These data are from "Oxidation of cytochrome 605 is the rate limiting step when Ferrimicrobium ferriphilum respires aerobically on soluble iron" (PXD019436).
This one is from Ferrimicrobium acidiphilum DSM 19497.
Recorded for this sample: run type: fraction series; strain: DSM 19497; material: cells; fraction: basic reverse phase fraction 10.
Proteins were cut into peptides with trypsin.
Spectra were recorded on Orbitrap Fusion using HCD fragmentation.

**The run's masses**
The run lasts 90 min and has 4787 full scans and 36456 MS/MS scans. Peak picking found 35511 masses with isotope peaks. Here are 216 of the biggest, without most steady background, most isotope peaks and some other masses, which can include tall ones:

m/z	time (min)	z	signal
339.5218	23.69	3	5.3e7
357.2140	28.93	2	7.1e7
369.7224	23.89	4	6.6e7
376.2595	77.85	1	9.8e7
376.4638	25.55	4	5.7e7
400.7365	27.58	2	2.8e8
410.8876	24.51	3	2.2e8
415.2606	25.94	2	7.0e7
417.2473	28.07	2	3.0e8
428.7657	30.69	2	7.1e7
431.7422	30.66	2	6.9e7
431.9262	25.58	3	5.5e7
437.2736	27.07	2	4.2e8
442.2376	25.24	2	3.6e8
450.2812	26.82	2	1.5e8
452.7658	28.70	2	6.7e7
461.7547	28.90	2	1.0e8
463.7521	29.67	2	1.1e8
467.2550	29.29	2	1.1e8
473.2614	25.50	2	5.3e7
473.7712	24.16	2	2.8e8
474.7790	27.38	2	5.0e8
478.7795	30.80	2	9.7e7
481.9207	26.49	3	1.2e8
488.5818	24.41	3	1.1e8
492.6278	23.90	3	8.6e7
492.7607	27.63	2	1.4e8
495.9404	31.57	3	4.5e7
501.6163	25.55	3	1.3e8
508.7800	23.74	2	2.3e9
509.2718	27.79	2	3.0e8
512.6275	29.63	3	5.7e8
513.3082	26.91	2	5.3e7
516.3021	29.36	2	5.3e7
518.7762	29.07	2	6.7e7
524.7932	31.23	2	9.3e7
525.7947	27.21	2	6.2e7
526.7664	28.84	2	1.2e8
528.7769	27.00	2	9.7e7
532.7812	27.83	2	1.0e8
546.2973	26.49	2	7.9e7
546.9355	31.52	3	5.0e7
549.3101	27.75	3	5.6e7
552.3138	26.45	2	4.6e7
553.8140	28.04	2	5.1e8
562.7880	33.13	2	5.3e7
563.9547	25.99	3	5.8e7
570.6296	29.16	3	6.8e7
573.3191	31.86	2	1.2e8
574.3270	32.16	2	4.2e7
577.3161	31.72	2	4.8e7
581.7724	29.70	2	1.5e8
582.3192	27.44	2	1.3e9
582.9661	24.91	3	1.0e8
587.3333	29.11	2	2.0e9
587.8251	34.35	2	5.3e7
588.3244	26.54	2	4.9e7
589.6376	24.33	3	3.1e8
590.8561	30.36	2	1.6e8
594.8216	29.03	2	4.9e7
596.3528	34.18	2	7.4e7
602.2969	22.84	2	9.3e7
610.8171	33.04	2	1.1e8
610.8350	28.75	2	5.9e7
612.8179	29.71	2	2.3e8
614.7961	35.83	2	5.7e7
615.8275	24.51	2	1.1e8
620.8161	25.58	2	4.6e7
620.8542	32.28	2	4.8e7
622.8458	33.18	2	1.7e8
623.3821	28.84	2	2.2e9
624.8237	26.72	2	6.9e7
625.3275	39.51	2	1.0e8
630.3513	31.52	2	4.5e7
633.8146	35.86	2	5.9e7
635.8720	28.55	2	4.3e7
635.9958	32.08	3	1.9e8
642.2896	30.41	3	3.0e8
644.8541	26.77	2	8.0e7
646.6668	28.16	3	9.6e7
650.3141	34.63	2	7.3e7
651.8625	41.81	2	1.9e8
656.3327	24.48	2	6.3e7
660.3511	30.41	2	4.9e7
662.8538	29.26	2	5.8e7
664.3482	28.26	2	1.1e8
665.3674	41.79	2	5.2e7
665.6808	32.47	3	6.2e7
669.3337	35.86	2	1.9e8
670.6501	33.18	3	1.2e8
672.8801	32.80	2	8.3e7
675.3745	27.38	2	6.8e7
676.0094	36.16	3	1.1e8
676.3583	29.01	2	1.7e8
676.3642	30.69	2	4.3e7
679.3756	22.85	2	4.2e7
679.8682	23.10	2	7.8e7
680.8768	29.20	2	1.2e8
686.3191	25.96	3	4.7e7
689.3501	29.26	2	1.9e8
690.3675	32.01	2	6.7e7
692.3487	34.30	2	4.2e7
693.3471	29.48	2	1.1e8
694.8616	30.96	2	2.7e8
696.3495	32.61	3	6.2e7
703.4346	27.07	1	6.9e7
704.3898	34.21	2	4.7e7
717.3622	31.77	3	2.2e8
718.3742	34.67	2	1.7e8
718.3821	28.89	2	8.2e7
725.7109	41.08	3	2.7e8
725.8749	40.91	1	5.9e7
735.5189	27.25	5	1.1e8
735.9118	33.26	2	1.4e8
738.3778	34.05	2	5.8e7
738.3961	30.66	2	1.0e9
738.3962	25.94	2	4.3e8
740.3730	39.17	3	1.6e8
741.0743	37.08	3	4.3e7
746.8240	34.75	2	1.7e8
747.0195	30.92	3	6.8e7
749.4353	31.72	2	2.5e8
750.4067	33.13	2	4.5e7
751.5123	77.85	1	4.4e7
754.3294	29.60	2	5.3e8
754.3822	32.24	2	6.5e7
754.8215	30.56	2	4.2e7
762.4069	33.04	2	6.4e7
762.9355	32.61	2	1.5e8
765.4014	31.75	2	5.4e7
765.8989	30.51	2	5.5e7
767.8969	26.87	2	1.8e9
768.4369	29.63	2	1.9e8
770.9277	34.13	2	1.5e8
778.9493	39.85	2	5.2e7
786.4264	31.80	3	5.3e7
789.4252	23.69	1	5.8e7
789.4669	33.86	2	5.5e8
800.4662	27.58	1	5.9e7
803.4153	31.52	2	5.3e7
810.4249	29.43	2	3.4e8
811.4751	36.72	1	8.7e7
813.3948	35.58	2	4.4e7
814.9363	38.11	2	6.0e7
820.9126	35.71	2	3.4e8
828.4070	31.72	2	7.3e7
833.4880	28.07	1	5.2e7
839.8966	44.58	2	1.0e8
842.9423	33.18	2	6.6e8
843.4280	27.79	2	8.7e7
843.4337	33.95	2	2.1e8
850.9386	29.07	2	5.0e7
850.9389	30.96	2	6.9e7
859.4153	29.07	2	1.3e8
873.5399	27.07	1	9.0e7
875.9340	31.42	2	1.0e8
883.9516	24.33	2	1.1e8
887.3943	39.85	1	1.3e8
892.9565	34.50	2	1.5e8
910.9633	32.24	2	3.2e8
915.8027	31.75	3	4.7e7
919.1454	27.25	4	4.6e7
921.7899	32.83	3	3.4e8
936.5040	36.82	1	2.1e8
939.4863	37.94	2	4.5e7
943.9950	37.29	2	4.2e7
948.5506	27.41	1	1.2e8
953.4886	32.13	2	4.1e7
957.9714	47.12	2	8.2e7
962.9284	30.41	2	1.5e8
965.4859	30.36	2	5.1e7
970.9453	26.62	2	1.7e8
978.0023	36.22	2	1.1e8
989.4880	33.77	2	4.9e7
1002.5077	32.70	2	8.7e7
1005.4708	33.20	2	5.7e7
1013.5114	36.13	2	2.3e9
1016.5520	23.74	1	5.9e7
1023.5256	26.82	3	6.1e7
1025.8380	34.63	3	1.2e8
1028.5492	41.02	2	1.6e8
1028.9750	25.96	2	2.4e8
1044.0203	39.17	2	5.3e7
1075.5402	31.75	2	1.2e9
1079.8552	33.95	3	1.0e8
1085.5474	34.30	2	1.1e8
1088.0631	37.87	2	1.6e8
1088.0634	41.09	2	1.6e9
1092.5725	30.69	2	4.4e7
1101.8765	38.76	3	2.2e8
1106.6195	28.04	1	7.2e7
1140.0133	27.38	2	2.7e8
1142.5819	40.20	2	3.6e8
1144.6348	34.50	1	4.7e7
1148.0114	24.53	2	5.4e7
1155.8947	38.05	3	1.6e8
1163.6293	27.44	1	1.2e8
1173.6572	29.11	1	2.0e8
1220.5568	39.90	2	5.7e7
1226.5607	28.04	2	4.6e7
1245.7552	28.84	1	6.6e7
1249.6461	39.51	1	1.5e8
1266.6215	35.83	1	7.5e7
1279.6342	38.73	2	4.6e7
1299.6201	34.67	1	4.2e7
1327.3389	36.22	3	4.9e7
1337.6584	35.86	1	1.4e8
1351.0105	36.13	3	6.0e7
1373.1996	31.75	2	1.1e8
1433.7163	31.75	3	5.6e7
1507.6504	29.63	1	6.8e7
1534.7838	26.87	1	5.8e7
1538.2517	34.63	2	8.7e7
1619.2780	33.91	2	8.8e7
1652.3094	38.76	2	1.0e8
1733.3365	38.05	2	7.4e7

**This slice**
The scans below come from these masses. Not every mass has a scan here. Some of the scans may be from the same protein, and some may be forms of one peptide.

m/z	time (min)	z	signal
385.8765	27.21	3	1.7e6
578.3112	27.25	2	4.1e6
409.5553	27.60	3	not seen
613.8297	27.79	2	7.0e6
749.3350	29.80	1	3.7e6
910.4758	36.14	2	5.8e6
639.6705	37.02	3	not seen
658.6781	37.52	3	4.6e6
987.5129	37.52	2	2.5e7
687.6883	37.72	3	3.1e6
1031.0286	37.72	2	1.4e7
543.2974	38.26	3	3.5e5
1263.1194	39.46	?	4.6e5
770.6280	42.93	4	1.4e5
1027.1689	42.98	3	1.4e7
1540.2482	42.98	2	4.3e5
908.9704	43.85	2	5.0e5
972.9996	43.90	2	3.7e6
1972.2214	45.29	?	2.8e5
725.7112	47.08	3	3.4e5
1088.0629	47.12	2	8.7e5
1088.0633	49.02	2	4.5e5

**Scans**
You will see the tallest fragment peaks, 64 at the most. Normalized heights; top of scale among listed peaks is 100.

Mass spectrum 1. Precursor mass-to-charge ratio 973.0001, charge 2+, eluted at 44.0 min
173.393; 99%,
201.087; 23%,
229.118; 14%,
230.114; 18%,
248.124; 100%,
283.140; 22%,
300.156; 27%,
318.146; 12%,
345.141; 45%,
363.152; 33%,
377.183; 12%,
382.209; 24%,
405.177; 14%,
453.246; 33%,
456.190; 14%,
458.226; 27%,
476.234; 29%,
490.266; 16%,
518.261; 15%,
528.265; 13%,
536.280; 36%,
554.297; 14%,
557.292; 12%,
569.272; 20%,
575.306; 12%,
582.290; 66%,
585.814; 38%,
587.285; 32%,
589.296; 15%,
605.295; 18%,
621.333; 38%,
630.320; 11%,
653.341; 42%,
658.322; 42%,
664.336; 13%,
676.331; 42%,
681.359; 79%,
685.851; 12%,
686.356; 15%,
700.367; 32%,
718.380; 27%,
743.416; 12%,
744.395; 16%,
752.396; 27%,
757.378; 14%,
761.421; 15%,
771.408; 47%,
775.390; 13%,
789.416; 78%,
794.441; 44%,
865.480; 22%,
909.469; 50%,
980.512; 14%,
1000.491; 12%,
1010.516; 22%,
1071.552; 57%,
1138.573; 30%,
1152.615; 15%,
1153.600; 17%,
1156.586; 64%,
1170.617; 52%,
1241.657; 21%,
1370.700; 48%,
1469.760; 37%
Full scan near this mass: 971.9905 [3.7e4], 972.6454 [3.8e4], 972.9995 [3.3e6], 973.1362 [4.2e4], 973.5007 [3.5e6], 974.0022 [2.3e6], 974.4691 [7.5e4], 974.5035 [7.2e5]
Sequences that fit:
- LSGPYSLAPNAVAEVIDTQ (prob. 99%)
Protein: Uncharacterized protein (FEAC_09450, A0A0D8FVC6)
Explained peaks: AE internal = 201.087 | EV internal = 229.118 | y2-H2O = 230.114 | y2 = 248.124 | APN internal = 283.140 | VAE internal = 300.156 | GPY internal = 318.146 | y3-H2O = 345.141 | y3 = 363.152 | PNAV internal = 382.209 | SGPY internal = 405.177 | PNAVA internal = 453.246 | y4-H2O = 458.226 | y4 = 476.234 | a5 = 490.266 | b5 = 518.261 | y5-H2O = 557.292 | y5 = 575.306 | PNAVAE internal = 582.290 | b6-H2O = 587.285 | b6 = 605.295 | b7-H2O = 700.367 | b7 = 718.380 | y7-H2O = 757.378 | a8 = 761.421 | b8-H2O = 771.408 | y7 = 775.390 | b8 = 789.416 | b11 = 1071.552 | y11-H2O = 1138.573 | b12-H2O = 1152.615 | b12-NH3 = 1153.600 | y11 = 1156.586 | b12 = 1170.617 | b13 = 1241.657 | b14 = 1370.700 | b15 = 1469.760

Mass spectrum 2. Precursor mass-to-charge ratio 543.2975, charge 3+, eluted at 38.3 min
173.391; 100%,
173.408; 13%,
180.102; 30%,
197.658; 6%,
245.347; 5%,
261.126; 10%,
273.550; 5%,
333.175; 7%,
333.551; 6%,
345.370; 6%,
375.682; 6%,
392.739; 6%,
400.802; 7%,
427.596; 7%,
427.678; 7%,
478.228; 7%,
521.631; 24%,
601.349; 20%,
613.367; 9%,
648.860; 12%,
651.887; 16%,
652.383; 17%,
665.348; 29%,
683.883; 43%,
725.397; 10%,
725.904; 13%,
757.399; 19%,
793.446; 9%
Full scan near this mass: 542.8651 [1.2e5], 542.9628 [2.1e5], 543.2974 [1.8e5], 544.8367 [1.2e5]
Sequences that fit: no confident match

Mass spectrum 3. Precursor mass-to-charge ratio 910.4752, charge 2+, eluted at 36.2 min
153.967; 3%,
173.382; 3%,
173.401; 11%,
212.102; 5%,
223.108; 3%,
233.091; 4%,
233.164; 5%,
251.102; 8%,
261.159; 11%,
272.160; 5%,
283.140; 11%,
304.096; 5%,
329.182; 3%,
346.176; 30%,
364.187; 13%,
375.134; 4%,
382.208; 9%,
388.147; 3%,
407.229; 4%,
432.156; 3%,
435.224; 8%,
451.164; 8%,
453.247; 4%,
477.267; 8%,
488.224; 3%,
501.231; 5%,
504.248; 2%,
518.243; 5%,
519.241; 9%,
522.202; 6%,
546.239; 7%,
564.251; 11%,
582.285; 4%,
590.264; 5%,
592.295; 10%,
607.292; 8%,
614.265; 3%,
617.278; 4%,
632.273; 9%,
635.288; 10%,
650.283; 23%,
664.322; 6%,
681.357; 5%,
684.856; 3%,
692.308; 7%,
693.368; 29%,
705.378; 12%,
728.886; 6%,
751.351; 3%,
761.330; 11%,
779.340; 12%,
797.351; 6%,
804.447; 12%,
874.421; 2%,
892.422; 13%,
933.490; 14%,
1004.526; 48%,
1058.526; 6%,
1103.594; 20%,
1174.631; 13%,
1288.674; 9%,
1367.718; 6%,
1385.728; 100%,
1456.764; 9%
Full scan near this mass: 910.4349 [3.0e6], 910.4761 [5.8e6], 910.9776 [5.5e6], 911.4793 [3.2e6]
Sequences that fit:
- YSLAPNAVAEVIDTQTK (prob. 99%)
Protein: Uncharacterized protein (FEAC_09450, A0A0D8FVC6)
Explained peaks: PN internal = 212.102 | a2 = 223.108 | b2-H2O = 233.091 | b2 = 251.102 | SLA internal = 272.160 | APN internal = 283.140 | b3-H2O = 346.176 | b3 = 364.187 | PNAV internal = 382.208 | a4 = 407.229 | b4 = 435.224 | PNAVA internal = 453.247 | y4 = 477.267 | PNAVAE internal = 582.285 | y5 = 592.295 | y13-NH3 2+ = 684.856 | y13 2+ = 693.368 | y6 = 705.378 | y14 2+ = 728.886 | y7 = 804.447 | y8 = 933.490 | y9 = 1004.526 | y10 = 1103.594 | y11 = 1174.631 | y12 = 1288.674 | y13-H2O = 1367.718 | y13 = 1385.728 | y14 = 1456.764

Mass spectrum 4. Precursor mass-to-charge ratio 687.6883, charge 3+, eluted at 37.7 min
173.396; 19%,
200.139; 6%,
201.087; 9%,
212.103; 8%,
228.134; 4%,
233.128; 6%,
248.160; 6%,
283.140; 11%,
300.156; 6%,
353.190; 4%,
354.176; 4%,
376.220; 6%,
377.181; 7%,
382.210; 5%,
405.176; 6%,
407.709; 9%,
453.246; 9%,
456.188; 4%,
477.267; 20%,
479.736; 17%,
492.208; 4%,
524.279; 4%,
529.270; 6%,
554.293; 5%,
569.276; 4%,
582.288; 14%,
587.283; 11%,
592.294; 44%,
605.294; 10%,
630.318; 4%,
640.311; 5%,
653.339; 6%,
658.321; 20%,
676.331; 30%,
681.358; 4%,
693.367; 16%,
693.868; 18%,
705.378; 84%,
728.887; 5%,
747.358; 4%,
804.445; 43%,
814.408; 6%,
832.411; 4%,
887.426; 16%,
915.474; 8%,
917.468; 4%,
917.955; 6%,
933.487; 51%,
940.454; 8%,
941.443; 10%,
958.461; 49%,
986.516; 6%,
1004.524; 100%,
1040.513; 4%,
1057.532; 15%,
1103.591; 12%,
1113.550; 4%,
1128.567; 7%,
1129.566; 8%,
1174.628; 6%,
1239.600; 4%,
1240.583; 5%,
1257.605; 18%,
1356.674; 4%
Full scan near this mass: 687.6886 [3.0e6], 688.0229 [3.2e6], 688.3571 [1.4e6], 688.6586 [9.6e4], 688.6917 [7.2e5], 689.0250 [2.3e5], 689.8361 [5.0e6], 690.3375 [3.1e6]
Compared with scan 3, this peptide measures about 241.11 Da heavier. Recurring here: that scan's y6, y7, y8, y9, y10, y11, y13 2+ and y14 2+. Shifted by that mass: that scan's b2 to 492.208 (b5 here), b3 to 605.294 (b6 here), b4 to 676.331 (b7 here).
Sequences that fit:
- SGPYSLAPNAVAEVIDTQTK (prob. 99%)
Protein: Uncharacterized protein (FEAC_09450, A0A0D8FVC6)
Explained peaks: AE internal = 201.087 | PN internal = 212.103 | y2 = 248.160 | APN internal = 283.140 | VAE internal = 300.156 | y6 2+ = 353.190 | APNA internal = 354.176 | y3 = 376.220 | a4 = 377.181 | PNAV internal = 382.210 | b4 = 405.176 | PNAVA internal = 453.246 | y4 = 477.267 | b5 = 492.208 | PNAVAE internal = 582.288 | b6-H2O = 587.283 | y5 = 592.294 | b6 = 605.294 | b7-H2O = 658.321 | b7 = 676.331 | y13 2+ = 693.367 | y13 2+ 13C = 693.868 | y6 = 705.378 | y14 2+ = 728.887 | y7 = 804.445 | b9 = 887.426 | y8-H2O = 915.474 | y8 = 933.487 | b10-H2O = 940.454 | b10-NH3 = 941.443 | b10 = 958.461 | y9-H2O = 986.516 | y9 = 1004.524 | b11-NH3 = 1040.513 | b11 = 1057.532 | y10 = 1103.591 | b12 = 1128.567 | b12 13C = 1129.566 | y11 = 1174.628 | b13-H2O = 1239.600 | b13-NH3 = 1240.583 | b13 = 1257.605 | b14 = 1356.674

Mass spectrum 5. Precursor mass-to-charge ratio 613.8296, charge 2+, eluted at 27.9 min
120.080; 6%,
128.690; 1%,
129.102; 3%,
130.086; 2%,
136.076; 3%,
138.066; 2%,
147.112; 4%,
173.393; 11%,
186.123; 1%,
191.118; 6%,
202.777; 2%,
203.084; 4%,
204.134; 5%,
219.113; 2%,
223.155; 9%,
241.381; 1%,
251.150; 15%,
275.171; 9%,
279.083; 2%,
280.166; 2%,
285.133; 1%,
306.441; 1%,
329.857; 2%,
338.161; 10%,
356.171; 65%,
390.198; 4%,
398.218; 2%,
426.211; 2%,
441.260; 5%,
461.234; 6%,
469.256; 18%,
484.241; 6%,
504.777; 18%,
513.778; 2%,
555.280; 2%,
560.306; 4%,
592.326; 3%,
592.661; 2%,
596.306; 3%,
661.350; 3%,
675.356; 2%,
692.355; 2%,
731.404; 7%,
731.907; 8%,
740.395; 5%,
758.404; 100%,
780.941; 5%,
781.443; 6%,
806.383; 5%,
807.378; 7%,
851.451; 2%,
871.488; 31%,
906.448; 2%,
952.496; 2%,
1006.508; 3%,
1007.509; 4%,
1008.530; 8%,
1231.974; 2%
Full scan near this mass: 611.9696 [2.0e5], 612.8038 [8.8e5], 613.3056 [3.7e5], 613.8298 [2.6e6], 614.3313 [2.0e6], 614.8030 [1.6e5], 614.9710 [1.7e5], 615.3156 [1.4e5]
Sequences that fit:
- AFHLPTVADAGK (prob. 99%)
Protein: Uncharacterized protein (FEAC_09450, A0A0D8FVC6)
Explained peaks: imm F = 120.080 | y1-H2O = 129.102 | y1-NH3 = 130.086 | y1 = 147.112 | y2-H2O = 186.123 | a2 = 191.118 | y2 = 204.134 | b2 = 219.113 | HL-CO internal = 223.155 | HL internal = 251.150 | y3 = 275.171 | FH internal = 285.133 | b3-H2O = 338.161 | b3 = 356.171 | y4 = 390.198 | FHL internal = 398.218 | a4 = 441.260 | y5 = 461.234 | b4 = 469.256 | PTVAD internal = 484.241 | y10 2+ = 504.777 | PTVADA internal = 555.280 | y6 = 560.306 | y7 = 661.350 | y8-H2O = 740.395 | y8 = 758.404 | y9 = 871.488 | b9 = 952.496

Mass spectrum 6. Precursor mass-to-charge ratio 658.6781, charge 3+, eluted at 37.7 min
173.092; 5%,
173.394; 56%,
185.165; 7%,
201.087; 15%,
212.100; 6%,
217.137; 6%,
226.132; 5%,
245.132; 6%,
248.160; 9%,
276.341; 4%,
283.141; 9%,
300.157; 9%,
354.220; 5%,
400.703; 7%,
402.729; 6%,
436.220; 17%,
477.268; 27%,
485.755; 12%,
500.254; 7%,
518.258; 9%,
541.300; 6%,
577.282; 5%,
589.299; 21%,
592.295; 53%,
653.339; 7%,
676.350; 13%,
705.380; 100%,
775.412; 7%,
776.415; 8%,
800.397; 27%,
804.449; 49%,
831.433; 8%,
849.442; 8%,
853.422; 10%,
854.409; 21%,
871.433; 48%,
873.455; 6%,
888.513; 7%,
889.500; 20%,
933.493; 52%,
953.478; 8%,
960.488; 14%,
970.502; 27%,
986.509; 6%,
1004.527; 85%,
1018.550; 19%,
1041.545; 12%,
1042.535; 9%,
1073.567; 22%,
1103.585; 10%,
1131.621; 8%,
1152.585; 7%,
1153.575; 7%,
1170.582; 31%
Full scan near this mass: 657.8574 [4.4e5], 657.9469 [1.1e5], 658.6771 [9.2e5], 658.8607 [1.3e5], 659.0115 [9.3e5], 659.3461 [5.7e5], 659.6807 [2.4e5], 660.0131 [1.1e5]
Compared with scan 4, this peptide measures about 87.03 Da lighter. Shared peaks include that scan's y2, y4, y5, y6, y7, y8 and y9. Moved by the same mass: that scan's b6 to 518.258 (b5 here), b7 to 589.299 (b6 here), b9 to 800.397 (b8 here), b10 to 871.433 (b9 here), b11 to 970.502 (b10 here).
Sequences that fit:
- GPYSLAPNAVAEVIDTQTK (prob. 98%)
Protein: Uncharacterized protein (FEAC_09450, A0A0D8FVC6)
Explained peaks: AE-CO internal = 173.092 | AE internal = 201.087 | y2 = 248.160 | APN internal = 283.141 | VAE internal = 300.157 | y7 2+ = 402.729 | y4 = 477.268 | b5-H2O = 500.254 | b5 = 518.258 | b6 = 589.299 | y5 = 592.295 | y6 = 705.380 | b8 = 800.397 | y7 = 804.449 | b9-H2O = 853.422 | b9-NH3 = 854.409 | b9 = 871.433 | y8 = 933.493 | b10-NH3 = 953.478 | b10 = 970.502 | y9-H2O = 986.509 | y9 = 1004.527 | b11 = 1041.545 | b12 = 1170.582

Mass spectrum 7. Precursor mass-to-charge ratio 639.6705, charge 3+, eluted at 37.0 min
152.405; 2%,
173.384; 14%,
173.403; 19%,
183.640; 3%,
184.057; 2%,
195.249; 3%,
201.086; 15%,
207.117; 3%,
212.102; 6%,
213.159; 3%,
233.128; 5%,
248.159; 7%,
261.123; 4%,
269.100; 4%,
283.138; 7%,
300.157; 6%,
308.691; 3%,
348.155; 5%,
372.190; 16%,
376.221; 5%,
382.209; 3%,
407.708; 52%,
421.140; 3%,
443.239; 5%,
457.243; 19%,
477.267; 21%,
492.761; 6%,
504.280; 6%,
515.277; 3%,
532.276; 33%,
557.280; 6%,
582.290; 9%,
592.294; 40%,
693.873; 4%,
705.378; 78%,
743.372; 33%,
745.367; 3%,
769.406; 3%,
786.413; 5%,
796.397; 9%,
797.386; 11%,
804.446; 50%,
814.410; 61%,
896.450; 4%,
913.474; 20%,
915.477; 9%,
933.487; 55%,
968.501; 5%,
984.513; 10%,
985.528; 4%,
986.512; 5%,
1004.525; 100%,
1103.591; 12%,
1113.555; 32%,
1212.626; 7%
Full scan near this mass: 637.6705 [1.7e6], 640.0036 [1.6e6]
Compared with scan 6, the neutral mass is about 57.02 Da lighter. The peaks in common include scan 6's y2, y4, y5, y6, y7, y8 and y9. Shifted by that mass: scan 6's b6 to 532.276 (b5 here), b8 to 743.372 (b7 here), b9 to 814.410 (b8 here), b10 to 913.474 (b9 here), b11 to 984.513 (b10 here).
Sequences that fit:
- PYSLAPNAVAEVIDTQTK (prob. 99%)
Protein: Uncharacterized protein (FEAC_09450, A0A0D8FVC6)
Explained peaks: AE internal = 201.086 | PN internal = 212.102 | VI internal = 213.159 | a2 = 233.128 | y2 = 248.159 | b2 = 261.123 | APN internal = 283.138 | VAE internal = 300.157 | b3 = 348.155 | y3 = 376.221 | PNAV internal = 382.209 | y4 = 477.267 | a5 = 504.280 | b5 = 532.276 | PNAVAE internal = 582.290 | y5 = 592.294 | y6 = 705.378 | b7 = 743.372 | a8 = 786.413 | b8-H2O = 796.397 | b8-NH3 = 797.386 | y7 = 804.446 | b8 = 814.410 | b9-NH3 = 896.450 | b9 = 913.474 | y8-H2O = 915.477 | y8 = 933.487 | b10 = 984.513 | y9-H2O = 986.512 | y9 = 1004.525 | y10 = 1103.591 | b11 = 1113.555 | b12 = 1212.626

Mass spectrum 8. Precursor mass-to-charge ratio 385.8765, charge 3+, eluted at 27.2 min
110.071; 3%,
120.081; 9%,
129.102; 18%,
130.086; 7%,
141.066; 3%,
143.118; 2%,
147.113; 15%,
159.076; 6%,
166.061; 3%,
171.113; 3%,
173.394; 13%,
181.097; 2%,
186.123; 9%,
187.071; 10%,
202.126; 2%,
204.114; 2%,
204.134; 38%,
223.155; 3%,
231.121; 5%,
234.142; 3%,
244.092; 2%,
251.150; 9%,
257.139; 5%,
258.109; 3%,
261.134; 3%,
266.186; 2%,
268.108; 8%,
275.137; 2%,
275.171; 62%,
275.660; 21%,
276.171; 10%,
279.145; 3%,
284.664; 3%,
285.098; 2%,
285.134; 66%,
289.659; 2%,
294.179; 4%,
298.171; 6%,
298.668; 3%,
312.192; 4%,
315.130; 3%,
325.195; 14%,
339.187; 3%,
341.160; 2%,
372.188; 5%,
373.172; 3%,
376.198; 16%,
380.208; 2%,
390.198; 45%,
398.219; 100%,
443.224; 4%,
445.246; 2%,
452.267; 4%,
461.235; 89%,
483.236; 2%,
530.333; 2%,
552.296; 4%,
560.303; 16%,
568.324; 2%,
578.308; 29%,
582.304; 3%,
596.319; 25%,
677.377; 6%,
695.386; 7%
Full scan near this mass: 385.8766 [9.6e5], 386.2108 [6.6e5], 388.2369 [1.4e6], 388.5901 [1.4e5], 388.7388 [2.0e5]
Against scan 5, the neutral mass is about 71.04 Da lighter. The peaks in common include that scan's y1, y2, y3, y4, y5 and y6. Shifted by that mass: that scan's b3 to 285.134 (b2 here), b4 to 398.219 (b3 here).
Sequences that fit:
- FHLPTVADAGK (prob. 99%)
Protein: Uncharacterized protein (FEAC_09450, A0A0D8FVC6)
Explained peaks: imm H = 110.071 | imm F = 120.081 | y1-H2O = 129.102 | y1-NH3 = 130.086 | VA-CO internal = 143.118 | y1 = 147.113 | AD-CO internal = 159.076 | VA internal = 171.113 | y2-H2O = 186.123 | AD internal = 187.071 | y2 = 204.134 | HL-CO internal = 223.155 | y5 2+ = 231.121 | DAG internal = 244.092 | HL internal = 251.150 | a2 = 257.139 | ADA internal = 258.109 | y3 = 275.171 | b2 = 285.134 | b5-H2O 2+ = 289.659 | LPT-H2O internal = 294.179 | LPT internal = 312.192 | ADAG internal = 315.130 | y4-H2O = 372.188 | y4-NH3 = 373.172 | y4 = 390.198 | b3 = 398.219 | y5-H2O = 443.224 | y5 = 461.235 | y6 = 560.303 | a5 = 568.324 | b5-H2O = 578.308 | b5 = 596.319 | b6-H2O = 677.377 | b6 = 695.386

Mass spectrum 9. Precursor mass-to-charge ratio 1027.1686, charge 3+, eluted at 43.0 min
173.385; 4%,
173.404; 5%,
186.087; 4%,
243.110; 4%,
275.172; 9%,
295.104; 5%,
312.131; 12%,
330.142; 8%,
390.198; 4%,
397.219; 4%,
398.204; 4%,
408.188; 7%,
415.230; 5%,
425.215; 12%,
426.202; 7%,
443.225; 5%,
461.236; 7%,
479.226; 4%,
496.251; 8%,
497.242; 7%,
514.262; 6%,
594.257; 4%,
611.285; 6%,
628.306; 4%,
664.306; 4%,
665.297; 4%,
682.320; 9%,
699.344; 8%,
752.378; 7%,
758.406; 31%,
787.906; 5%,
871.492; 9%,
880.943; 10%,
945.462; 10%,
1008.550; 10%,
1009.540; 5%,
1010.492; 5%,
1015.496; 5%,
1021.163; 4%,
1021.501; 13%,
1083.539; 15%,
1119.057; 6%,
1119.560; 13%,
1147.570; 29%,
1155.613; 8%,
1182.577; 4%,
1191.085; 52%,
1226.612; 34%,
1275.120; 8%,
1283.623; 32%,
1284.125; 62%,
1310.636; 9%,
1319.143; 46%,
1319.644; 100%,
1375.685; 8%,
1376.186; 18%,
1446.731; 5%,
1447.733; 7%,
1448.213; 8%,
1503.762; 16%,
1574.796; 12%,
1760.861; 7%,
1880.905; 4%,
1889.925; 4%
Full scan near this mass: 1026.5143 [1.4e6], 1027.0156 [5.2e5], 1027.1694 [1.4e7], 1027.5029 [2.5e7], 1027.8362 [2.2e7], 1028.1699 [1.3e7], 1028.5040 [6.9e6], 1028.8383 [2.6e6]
Against scan 5, this peptide measures about 1852.84 Da heavier. Recurring here: that scan's y3, y4, y5, y8 and y9.
Sequences that fit:
- ANGSIANASGALYEWAGGYAFHLPTVADAGK (prob. 99%)
Protein: Uncharacterized protein (FEAC_09450, A0A0D8FVC6)
Explained peaks: b2 = 186.087 | b3 = 243.110 | y3 = 275.172 | b4-H2O = 312.131 | b4 = 330.142 | y4 = 390.198 | a5 = 415.230 | b5-H2O = 425.215 | b5-NH3 = 426.202 | b5 = 443.225 | y5 = 461.236 | b6-H2O = 496.251 | b6-NH3 = 497.242 | b6 = 514.262 | b7-NH3 = 611.285 | b7 = 628.306 | b8-NH3 = 682.320 | b8 = 699.344 | y15 2+ = 752.378 | y8 = 758.406 | y16 2+ = 787.906 | y9 = 871.492 | y17 2+ = 880.943 | y18 2+ = 945.462 | y10 = 1008.550 | b12-NH3 = 1010.492 | prec-H2O 3+ = 1021.163 | prec-NH3 3+ = 1021.501 | y20 2+ = 1083.539 | y21 2+ = 1119.057 | y21 2+ 13C = 1119.560 | y22 2+ = 1147.570 | y11 = 1155.613 | y23-NH3 2+ = 1182.577 | y23 2+ = 1191.085 | y24 2+ = 1226.612 | y25-NH3 2+ = 1275.120 | y25 2+ = 1283.623 | y25 2+ 13C = 1284.125 | y26-NH3 2+ = 1310.636 | y26 2+ = 1319.143 | y26 2+ 13C = 1319.644 | y27 2+ = 1375.685 | y27 2+ 13C = 1376.186 | y14 = 1446.731 | y14 13C = 1447.733 | y15 = 1503.762 | y16 = 1574.796 | y17 = 1760.861 | y18 = 1889.925

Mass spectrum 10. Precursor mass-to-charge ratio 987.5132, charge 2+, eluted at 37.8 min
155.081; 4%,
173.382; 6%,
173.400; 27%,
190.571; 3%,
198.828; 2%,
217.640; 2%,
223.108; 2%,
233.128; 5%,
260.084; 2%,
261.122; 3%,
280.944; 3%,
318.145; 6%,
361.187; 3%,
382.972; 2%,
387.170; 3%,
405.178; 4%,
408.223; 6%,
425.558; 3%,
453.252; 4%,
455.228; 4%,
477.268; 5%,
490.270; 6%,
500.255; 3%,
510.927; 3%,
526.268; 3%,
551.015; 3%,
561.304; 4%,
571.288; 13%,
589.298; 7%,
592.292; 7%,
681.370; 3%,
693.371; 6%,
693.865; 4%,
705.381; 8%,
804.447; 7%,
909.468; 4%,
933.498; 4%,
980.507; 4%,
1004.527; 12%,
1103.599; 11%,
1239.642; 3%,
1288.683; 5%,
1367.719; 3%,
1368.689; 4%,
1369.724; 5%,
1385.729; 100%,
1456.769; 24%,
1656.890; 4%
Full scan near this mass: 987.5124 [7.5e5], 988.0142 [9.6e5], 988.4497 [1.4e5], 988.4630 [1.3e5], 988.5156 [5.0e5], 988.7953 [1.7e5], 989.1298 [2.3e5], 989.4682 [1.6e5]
Same neutral mass as scan 6, at another charge and at about the same time. Shared peaks include scan 6's b6, y4, y5, y6, y7, y8 and y9.
Sequences that fit:
- GPYSLAPNAVAEVIDTQTK (prob. 99%)
Protein: Uncharacterized protein (FEAC_09450, A0A0D8FVC6)
Explained peaks: b2 = 155.081 | PY-CO internal = 233.128 | PY internal = 261.122 | b3 = 318.145 | b4-H2O = 387.170 | b4 = 405.178 | y4 = 477.268 | b5-H2O = 500.255 | a6 = 561.304 | b6-H2O = 571.288 | b6 = 589.298 | y5 = 592.292 | y13 2+ = 693.371 | y6 = 705.381 | y7 = 804.447 | y8 = 933.498 | y9 = 1004.527 | y10 = 1103.599 | y12 = 1288.683 | y13-H2O = 1367.719 | y13-NH3 = 1368.689 | y13 = 1385.729 | y14 = 1456.769 | y16 = 1656.890

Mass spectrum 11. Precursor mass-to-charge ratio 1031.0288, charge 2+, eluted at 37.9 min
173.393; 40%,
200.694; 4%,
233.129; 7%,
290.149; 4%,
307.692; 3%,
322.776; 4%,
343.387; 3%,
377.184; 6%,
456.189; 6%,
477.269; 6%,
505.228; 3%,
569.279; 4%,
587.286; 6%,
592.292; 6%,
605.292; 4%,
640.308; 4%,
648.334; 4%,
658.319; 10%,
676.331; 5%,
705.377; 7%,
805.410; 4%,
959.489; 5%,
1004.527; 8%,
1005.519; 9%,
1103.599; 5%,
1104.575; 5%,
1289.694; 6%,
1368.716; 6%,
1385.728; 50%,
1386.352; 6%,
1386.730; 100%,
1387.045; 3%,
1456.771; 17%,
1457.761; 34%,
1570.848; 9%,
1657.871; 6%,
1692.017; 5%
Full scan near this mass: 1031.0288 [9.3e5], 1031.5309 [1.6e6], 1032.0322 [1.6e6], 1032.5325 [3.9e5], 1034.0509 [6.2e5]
Same neutral mass as scan 4, at another charge and at about the same time. The peaks in common include that scan's b6, b7, y4, y5, y6, y9 and y10.
Sequences that fit:
- SGPYSLAPNAVAEVIDTQTK (prob. 90%)
Protein: Uncharacterized protein (FEAC_09450, A0A0D8FVC6)
Explained peaks: y4 = 477.269 | b6-H2O = 587.286 | y5 = 592.292 | b6 = 605.292 | a7 = 648.334 | b7-H2O = 658.319 | b7 = 676.331 | y6 = 705.377 | y9 = 1004.527 | y10 = 1103.599 | y13-NH3 = 1368.716 | y13 = 1385.728 | y14 = 1456.771

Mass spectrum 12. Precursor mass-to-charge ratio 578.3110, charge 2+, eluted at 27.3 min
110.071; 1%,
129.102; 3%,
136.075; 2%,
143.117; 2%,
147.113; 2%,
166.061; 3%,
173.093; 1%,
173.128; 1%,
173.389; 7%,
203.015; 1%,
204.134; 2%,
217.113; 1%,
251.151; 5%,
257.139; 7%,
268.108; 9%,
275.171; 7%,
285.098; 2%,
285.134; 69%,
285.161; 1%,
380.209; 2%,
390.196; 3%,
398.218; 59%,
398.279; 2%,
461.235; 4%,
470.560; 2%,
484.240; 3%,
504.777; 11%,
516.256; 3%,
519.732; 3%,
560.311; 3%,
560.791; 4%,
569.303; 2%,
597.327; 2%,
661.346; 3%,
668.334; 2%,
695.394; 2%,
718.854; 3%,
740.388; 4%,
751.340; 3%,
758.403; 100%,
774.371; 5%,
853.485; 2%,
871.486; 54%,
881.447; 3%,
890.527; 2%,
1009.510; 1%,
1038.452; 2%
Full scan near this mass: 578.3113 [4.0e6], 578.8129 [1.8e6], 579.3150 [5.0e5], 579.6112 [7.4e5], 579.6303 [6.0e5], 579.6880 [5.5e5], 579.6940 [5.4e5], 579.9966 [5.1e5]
The same neutral mass as scan 8, in a different charge state and at about the same time. Recurring here: that scan's b2, b3, b6, y1, y2, y3, y4 and y5.
Sequences that fit:
- FHLPTVADAGK (prob. 99%)
Protein: Uncharacterized protein (FEAC_09450, A0A0D8FVC6)
Explained peaks: imm H = 110.071 | y1-H2O = 129.102 | y1 = 147.113 | y2 = 204.134 | HL internal = 251.151 | a2 = 257.139 | y3 = 275.171 | b2 = 285.134 | b3-H2O = 380.209 | y4 = 390.196 | b3 = 398.218 | y5 = 461.235 | PTVAD internal = 484.240 | y10 2+ = 504.777 | prec-H2O 2+ = 569.303 | y7 = 661.346 | b6 = 695.394 | y8-H2O = 740.388 | y8 = 758.403 | y9-H2O = 853.485 | y9 = 871.486 | b8 = 881.447 | b10 = 1009.510

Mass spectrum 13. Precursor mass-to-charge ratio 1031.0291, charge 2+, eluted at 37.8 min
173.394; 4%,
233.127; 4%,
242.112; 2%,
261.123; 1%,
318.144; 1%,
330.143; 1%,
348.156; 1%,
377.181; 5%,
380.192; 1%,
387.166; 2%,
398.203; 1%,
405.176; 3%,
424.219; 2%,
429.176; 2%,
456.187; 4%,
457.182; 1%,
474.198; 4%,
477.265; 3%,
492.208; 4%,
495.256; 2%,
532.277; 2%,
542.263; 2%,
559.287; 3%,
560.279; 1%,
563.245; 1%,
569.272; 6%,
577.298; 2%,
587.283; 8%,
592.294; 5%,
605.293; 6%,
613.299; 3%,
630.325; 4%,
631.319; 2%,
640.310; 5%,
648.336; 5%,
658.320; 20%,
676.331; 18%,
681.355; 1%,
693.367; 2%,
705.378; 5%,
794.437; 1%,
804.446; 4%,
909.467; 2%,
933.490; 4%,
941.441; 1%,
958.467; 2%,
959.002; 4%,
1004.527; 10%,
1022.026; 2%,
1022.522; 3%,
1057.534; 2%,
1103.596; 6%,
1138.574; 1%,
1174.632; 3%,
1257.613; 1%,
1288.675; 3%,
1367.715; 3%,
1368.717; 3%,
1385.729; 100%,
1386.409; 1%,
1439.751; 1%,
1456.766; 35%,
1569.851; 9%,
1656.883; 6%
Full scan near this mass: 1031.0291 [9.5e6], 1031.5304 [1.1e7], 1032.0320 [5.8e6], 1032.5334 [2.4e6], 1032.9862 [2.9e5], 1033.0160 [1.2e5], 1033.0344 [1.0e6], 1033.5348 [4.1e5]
Same neutral mass as scan 4, in a different charge state and at about the same time. Shared peaks include scan 4's y5, y6, y7, y8, y9, y10, y11 and y13 2+.
Sequences that fit:
- SGPYSLAPNAVAEVIDTQTK (prob. 99%)
Protein: Uncharacterized protein (FEAC_09450, A0A0D8FVC6)
Explained peaks: PY-CO internal = 233.127 | b3 = 242.112 | PY internal = 261.123 | GPY internal = 318.144 | PYS-H2O internal = 330.143 | PYS internal = 348.156 | a4 = 377.181 | b4-H2O = 387.166 | b4 = 405.176 | b5-H2O = 474.198 | y4 = 477.265 | b5 = 492.208 | PYSLA internal = 532.277 | a6 = 577.298 | b6-H2O = 587.283 | y5 = 592.294 | b6 = 605.293 | a7 = 648.336 | b7-H2O = 658.320 | b7 = 676.331 | y13 2+ = 693.367 | y6 = 705.378 | y7 = 804.446 | y8 = 933.490 | b10-NH3 = 941.441 | b10 = 958.467 | y18 2+ = 959.002 | y9 = 1004.527 | prec-H2O 2+ = 1022.026 | prec-NH3 2+ = 1022.522 | b11 = 1057.534 | y10 = 1103.596 | y11 = 1174.632 | b13 = 1257.613 | y12 = 1288.675 | y13-H2O = 1367.715 | y13-H2O 13C = 1368.717 | y13 = 1385.729 | y14-NH3 = 1439.751 | y14 = 1456.766 | y15 = 1569.851 | y16 = 1656.883

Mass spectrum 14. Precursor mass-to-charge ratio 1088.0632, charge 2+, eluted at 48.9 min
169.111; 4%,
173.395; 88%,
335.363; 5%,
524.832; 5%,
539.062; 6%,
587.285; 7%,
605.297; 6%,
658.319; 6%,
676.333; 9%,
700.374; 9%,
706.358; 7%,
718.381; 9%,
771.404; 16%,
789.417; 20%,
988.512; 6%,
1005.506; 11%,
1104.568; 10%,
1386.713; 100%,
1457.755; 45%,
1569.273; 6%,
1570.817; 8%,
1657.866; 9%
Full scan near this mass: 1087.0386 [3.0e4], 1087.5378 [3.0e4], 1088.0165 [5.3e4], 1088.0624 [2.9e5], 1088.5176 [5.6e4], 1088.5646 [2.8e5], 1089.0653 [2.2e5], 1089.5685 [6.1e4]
Against scan 1, the neutral mass is about 230.13 Da heavier. Shared peaks include scan 1's b6, b7 and b8. Moved by the same mass: that scan's y4 to 706.358 (y6 here), y7 to 1005.506 (y9 here), y11 to 1386.713 (y13 here).
Sequences that fit:
- LSGPYSLAPNAVAEVIDTQ[Deamidated]TK (prob. 80%)
Protein: Uncharacterized protein (FEAC_09450, A0A0D8FVC6), if the peptide is right
Explained peaks: b6-H2O = 587.285 | b6 = 605.297 | b7-H2O = 700.374 | y6 = 706.358 | b7 = 718.381 | b8-H2O = 771.404 | b8 = 789.417 | y9 = 1005.506 | y10 = 1104.568 | y13 = 1386.713 | y14 = 1457.755 | y15 = 1570.817 | y16 = 1657.866

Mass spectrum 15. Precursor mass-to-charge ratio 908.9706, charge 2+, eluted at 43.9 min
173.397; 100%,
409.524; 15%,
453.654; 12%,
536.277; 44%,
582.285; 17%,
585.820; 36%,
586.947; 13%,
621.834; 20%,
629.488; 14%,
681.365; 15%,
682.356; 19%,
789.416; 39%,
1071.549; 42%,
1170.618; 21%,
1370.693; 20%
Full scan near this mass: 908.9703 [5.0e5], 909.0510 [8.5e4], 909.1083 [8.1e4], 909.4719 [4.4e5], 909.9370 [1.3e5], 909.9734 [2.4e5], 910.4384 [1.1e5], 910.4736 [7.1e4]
Against scan 1, the neutral mass is about 128.06 Da lighter. Shared peaks include that scan's b8, b11, b12 and b14.
Sequences that fit:
- LSGPYSLAPNAVAEVIDT (prob. 60%)
Protein: Uncharacterized protein (FEAC_09450, A0A0D8FVC6), if the peptide is right
Explained peaks: PNAVAE internal = 582.285 | b8 = 789.416 | b11 = 1071.549 | b12 = 1170.618 | b14 = 1370.693

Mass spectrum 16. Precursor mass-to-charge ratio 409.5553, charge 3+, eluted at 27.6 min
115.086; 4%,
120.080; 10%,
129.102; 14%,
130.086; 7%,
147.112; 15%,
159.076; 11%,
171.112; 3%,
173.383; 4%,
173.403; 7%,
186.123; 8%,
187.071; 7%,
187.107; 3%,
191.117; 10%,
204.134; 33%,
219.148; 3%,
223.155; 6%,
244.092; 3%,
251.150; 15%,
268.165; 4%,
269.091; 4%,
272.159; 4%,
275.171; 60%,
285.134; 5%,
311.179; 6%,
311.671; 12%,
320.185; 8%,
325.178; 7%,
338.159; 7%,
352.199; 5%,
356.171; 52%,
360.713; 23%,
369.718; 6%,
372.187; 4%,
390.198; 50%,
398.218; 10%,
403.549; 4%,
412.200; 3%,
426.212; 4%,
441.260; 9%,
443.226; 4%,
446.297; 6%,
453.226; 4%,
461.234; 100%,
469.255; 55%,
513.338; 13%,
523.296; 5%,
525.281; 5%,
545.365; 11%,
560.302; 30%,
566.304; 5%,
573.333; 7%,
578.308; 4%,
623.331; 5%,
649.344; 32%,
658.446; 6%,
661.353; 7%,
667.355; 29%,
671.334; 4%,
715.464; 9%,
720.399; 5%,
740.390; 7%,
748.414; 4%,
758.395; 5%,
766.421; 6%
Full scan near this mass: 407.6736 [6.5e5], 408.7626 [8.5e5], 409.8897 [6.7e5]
The same neutral mass as scan 5, at another charge and at about the same time. The peaks in common include scan 5's y1, y2, y3, y4, y5, y6, y7 and y8.
Sequences that fit:
- AFHLPTVADAGK (prob. 99%)
Protein: Uncharacterized protein (FEAC_09450, A0A0D8FVC6)
Explained peaks: imm F = 120.080 | y1-H2O = 129.102 | y1-NH3 = 130.086 | y1 = 147.112 | AD-CO internal = 159.076 | VA internal = 171.112 | y2-H2O = 186.123 | AD internal = 187.071 | y2-NH3 = 187.107 | a2 = 191.117 | y2 = 204.134 | HL-CO internal = 223.155 | DAG internal = 244.092 | HL internal = 251.150 | TVA internal = 272.159 | y3 = 275.171 | FH internal = 285.134 | b6-H2O 2+ = 325.178 | b3-H2O = 338.159 | b3 = 356.171 | y4-H2O = 372.187 | y4 = 390.198 | FHL internal = 398.218 | prec-H2O 3+ = 403.549 | a4 = 441.260 | y5-H2O = 443.226 | y5 = 461.234 | b4 = 469.255 | y6 = 560.302 | b5 = 566.304 | y11 2+ = 578.308 | b6-H2O = 649.344 | y7 = 661.353 | b6 = 667.355 | y8-H2O = 740.390 | b7-H2O = 748.414 | y8 = 758.395 | b7 = 766.421

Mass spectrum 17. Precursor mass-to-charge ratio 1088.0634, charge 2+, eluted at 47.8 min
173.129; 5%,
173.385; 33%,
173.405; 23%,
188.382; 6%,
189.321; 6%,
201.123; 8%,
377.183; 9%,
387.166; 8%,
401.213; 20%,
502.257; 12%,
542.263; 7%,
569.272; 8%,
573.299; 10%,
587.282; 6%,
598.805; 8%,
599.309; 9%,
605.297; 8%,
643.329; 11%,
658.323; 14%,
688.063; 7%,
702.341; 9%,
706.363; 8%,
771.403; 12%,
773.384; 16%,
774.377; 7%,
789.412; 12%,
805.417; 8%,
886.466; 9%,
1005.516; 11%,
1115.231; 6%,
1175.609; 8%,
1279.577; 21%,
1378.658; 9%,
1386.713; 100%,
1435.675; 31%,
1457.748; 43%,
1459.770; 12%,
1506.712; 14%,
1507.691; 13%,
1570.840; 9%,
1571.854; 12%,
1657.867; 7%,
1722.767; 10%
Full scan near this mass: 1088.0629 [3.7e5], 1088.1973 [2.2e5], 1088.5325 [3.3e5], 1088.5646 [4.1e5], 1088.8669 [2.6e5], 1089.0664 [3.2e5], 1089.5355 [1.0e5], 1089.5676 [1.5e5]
Against scan 1, the neutral mass is about 230.13 Da heavier. Shared peaks include scan 1's b6 and b8. Moved by the same mass: scan 1's y4 to 706.363 (y6 here), y7 to 1005.516 (y9 here), y11 to 1386.713 (y13 here).
Sequences that fit:
- LSGPYSLAPNAVAEVIDTQ[Deamidated]TK (prob. 90%)
Protein: Uncharacterized protein (FEAC_09450, A0A0D8FVC6)
Explained peaks: a2 = 173.129 | b2 = 201.123 | b6-H2O = 587.282 | b6 = 605.297 | y6 = 706.363 | b8-H2O = 771.403 | b8 = 789.412 | b9 = 886.466 | y9 = 1005.516 | y11 = 1175.609 | y13 = 1386.713 | y14 = 1457.748 | y15 = 1570.840 | y15 13C = 1571.854 | y16 = 1657.867

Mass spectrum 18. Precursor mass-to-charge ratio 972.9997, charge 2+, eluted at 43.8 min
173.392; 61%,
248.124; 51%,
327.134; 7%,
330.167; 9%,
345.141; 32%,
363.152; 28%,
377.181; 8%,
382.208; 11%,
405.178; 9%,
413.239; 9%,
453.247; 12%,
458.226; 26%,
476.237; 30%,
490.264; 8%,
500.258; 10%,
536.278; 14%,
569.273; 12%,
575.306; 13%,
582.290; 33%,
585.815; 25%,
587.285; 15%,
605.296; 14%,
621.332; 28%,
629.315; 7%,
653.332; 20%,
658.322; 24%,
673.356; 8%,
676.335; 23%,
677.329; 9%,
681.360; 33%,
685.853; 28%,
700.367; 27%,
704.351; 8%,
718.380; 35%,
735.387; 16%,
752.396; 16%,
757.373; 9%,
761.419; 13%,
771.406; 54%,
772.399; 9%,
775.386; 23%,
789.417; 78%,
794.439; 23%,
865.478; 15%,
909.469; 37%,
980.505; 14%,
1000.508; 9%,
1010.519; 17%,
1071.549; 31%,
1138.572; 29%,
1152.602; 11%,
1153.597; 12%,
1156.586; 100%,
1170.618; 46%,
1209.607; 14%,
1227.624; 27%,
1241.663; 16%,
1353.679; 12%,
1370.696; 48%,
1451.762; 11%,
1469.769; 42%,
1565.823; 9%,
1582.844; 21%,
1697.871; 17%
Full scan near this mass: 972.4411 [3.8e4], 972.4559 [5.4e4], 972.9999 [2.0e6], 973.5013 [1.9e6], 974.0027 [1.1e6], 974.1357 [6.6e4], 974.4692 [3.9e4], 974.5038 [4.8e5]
Same precursor as scan 1 and at about the same time. Recurring here: that scan's b14, b15, y2, y3, y4, y5, y7 and y11.
Sequences that fit:
- LSGPYSLAPNAVAEVIDTQ (prob. 99%)
Protein: Uncharacterized protein (FEAC_09450, A0A0D8FVC6)
Explained peaks: y2 = 248.124 | IDT internal = 330.167 | y3-H2O = 345.141 | y3 = 363.152 | PNAV internal = 382.208 | SGPY internal = 405.178 | AEVI internal = 413.239 | PNAVA internal = 453.247 | y4-H2O = 458.226 | y4 = 476.237 | y5 = 575.306 | PNAVAE internal = 582.290 | b6-H2O = 587.285 | b6 = 605.296 | b7-H2O = 700.367 | y6 = 704.351 | b7 = 718.380 | y7-H2O = 757.373 | a8 = 761.419 | b8-H2O = 771.406 | y7 = 775.386 | b8 = 789.417 | b10 = 1000.508 | b11 = 1071.549 | y11-H2O = 1138.572 | b12-H2O = 1152.602 | b12-NH3 = 1153.597 | y11 = 1156.586 | b12 = 1170.618 | y12-H2O = 1209.607 | y12 = 1227.624 | b13 = 1241.663 | b14-NH3 = 1353.679 | b14 = 1370.696 | b15-H2O = 1451.762 | b15 = 1469.769 | b16-NH3 = 1565.823 | b16 = 1582.844 | b17 = 1697.871

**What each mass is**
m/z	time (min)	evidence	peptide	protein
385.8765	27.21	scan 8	FHLPTVADAGK	Uncharacterized protein (A0A0D8FVC6)
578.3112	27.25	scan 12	FHLPTVADAGK	Uncharacterized protein (A0A0D8FVC6)
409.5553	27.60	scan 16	AFHLPTVADAGK	Uncharacterized protein (A0A0D8FVC6)
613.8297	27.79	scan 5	AFHLPTVADAGK	Uncharacterized protein (A0A0D8FVC6)
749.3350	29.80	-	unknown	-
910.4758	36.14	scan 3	YSLAPNAVAEVIDTQTK	Uncharacterized protein (A0A0D8FVC6)
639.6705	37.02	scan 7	PYSLAPNAVAEVIDTQTK	Uncharacterized protein (A0A0D8FVC6)
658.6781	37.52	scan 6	GPYSLAPNAVAEVIDTQTK	Uncharacterized protein (A0A0D8FVC6)
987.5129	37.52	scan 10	GPYSLAPNAVAEVIDTQTK	Uncharacterized protein (A0A0D8FVC6)
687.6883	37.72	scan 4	SGPYSLAPNAVAEVIDTQTK	Uncharacterized protein (A0A0D8FVC6)
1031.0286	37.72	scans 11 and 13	SGPYSLAPNAVAEVIDTQTK	Uncharacterized protein (A0A0D8FVC6)
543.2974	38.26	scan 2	unknown	-
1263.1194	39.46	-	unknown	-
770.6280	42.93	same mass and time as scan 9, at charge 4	ANGSIANASGALYEWAGGYAFHLPTVADAGK	Uncharacterized protein (A0A0D8FVC6)
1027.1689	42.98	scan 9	ANGSIANASGALYEWAGGYAFHLPTVADAGK	Uncharacterized protein (A0A0D8FVC6)
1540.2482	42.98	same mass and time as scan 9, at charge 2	ANGSIANASGALYEWAGGYAFHLPTVADAGK	Uncharacterized protein (A0A0D8FVC6)
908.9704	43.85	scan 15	LSGPYSLAPNAVAEVIDT (uncertain)	Uncharacterized protein (A0A0D8FVC6), if the peptide is right
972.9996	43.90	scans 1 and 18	LSGPYSLAPNAVAEVIDTQ	Uncharacterized protein (A0A0D8FVC6)
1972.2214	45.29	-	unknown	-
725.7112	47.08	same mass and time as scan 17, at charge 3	LSGPYSLAPNAVAEVIDTQ[Deamidated]TK	Uncharacterized protein (A0A0D8FVC6)
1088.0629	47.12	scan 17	LSGPYSLAPNAVAEVIDTQ[Deamidated]TK	Uncharacterized protein (A0A0D8FVC6)
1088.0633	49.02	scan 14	LSGPYSLAPNAVAEVIDTQ[Deamidated]TK (uncertain)	Uncharacterized protein (A0A0D8FVC6), if the peptide is right

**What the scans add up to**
- Scans 1, 3, 4, 5, 6, 7, 8, 9, 10, 11, 12, 13, 16, 17 and 18: 9 peptides of Uncharacterized protein (FEAC_09450, A0A0D8FVC6). These scans cover residues 115-135 and 639-669 of its 888 residues. Scans 14 and 15 may belong here too.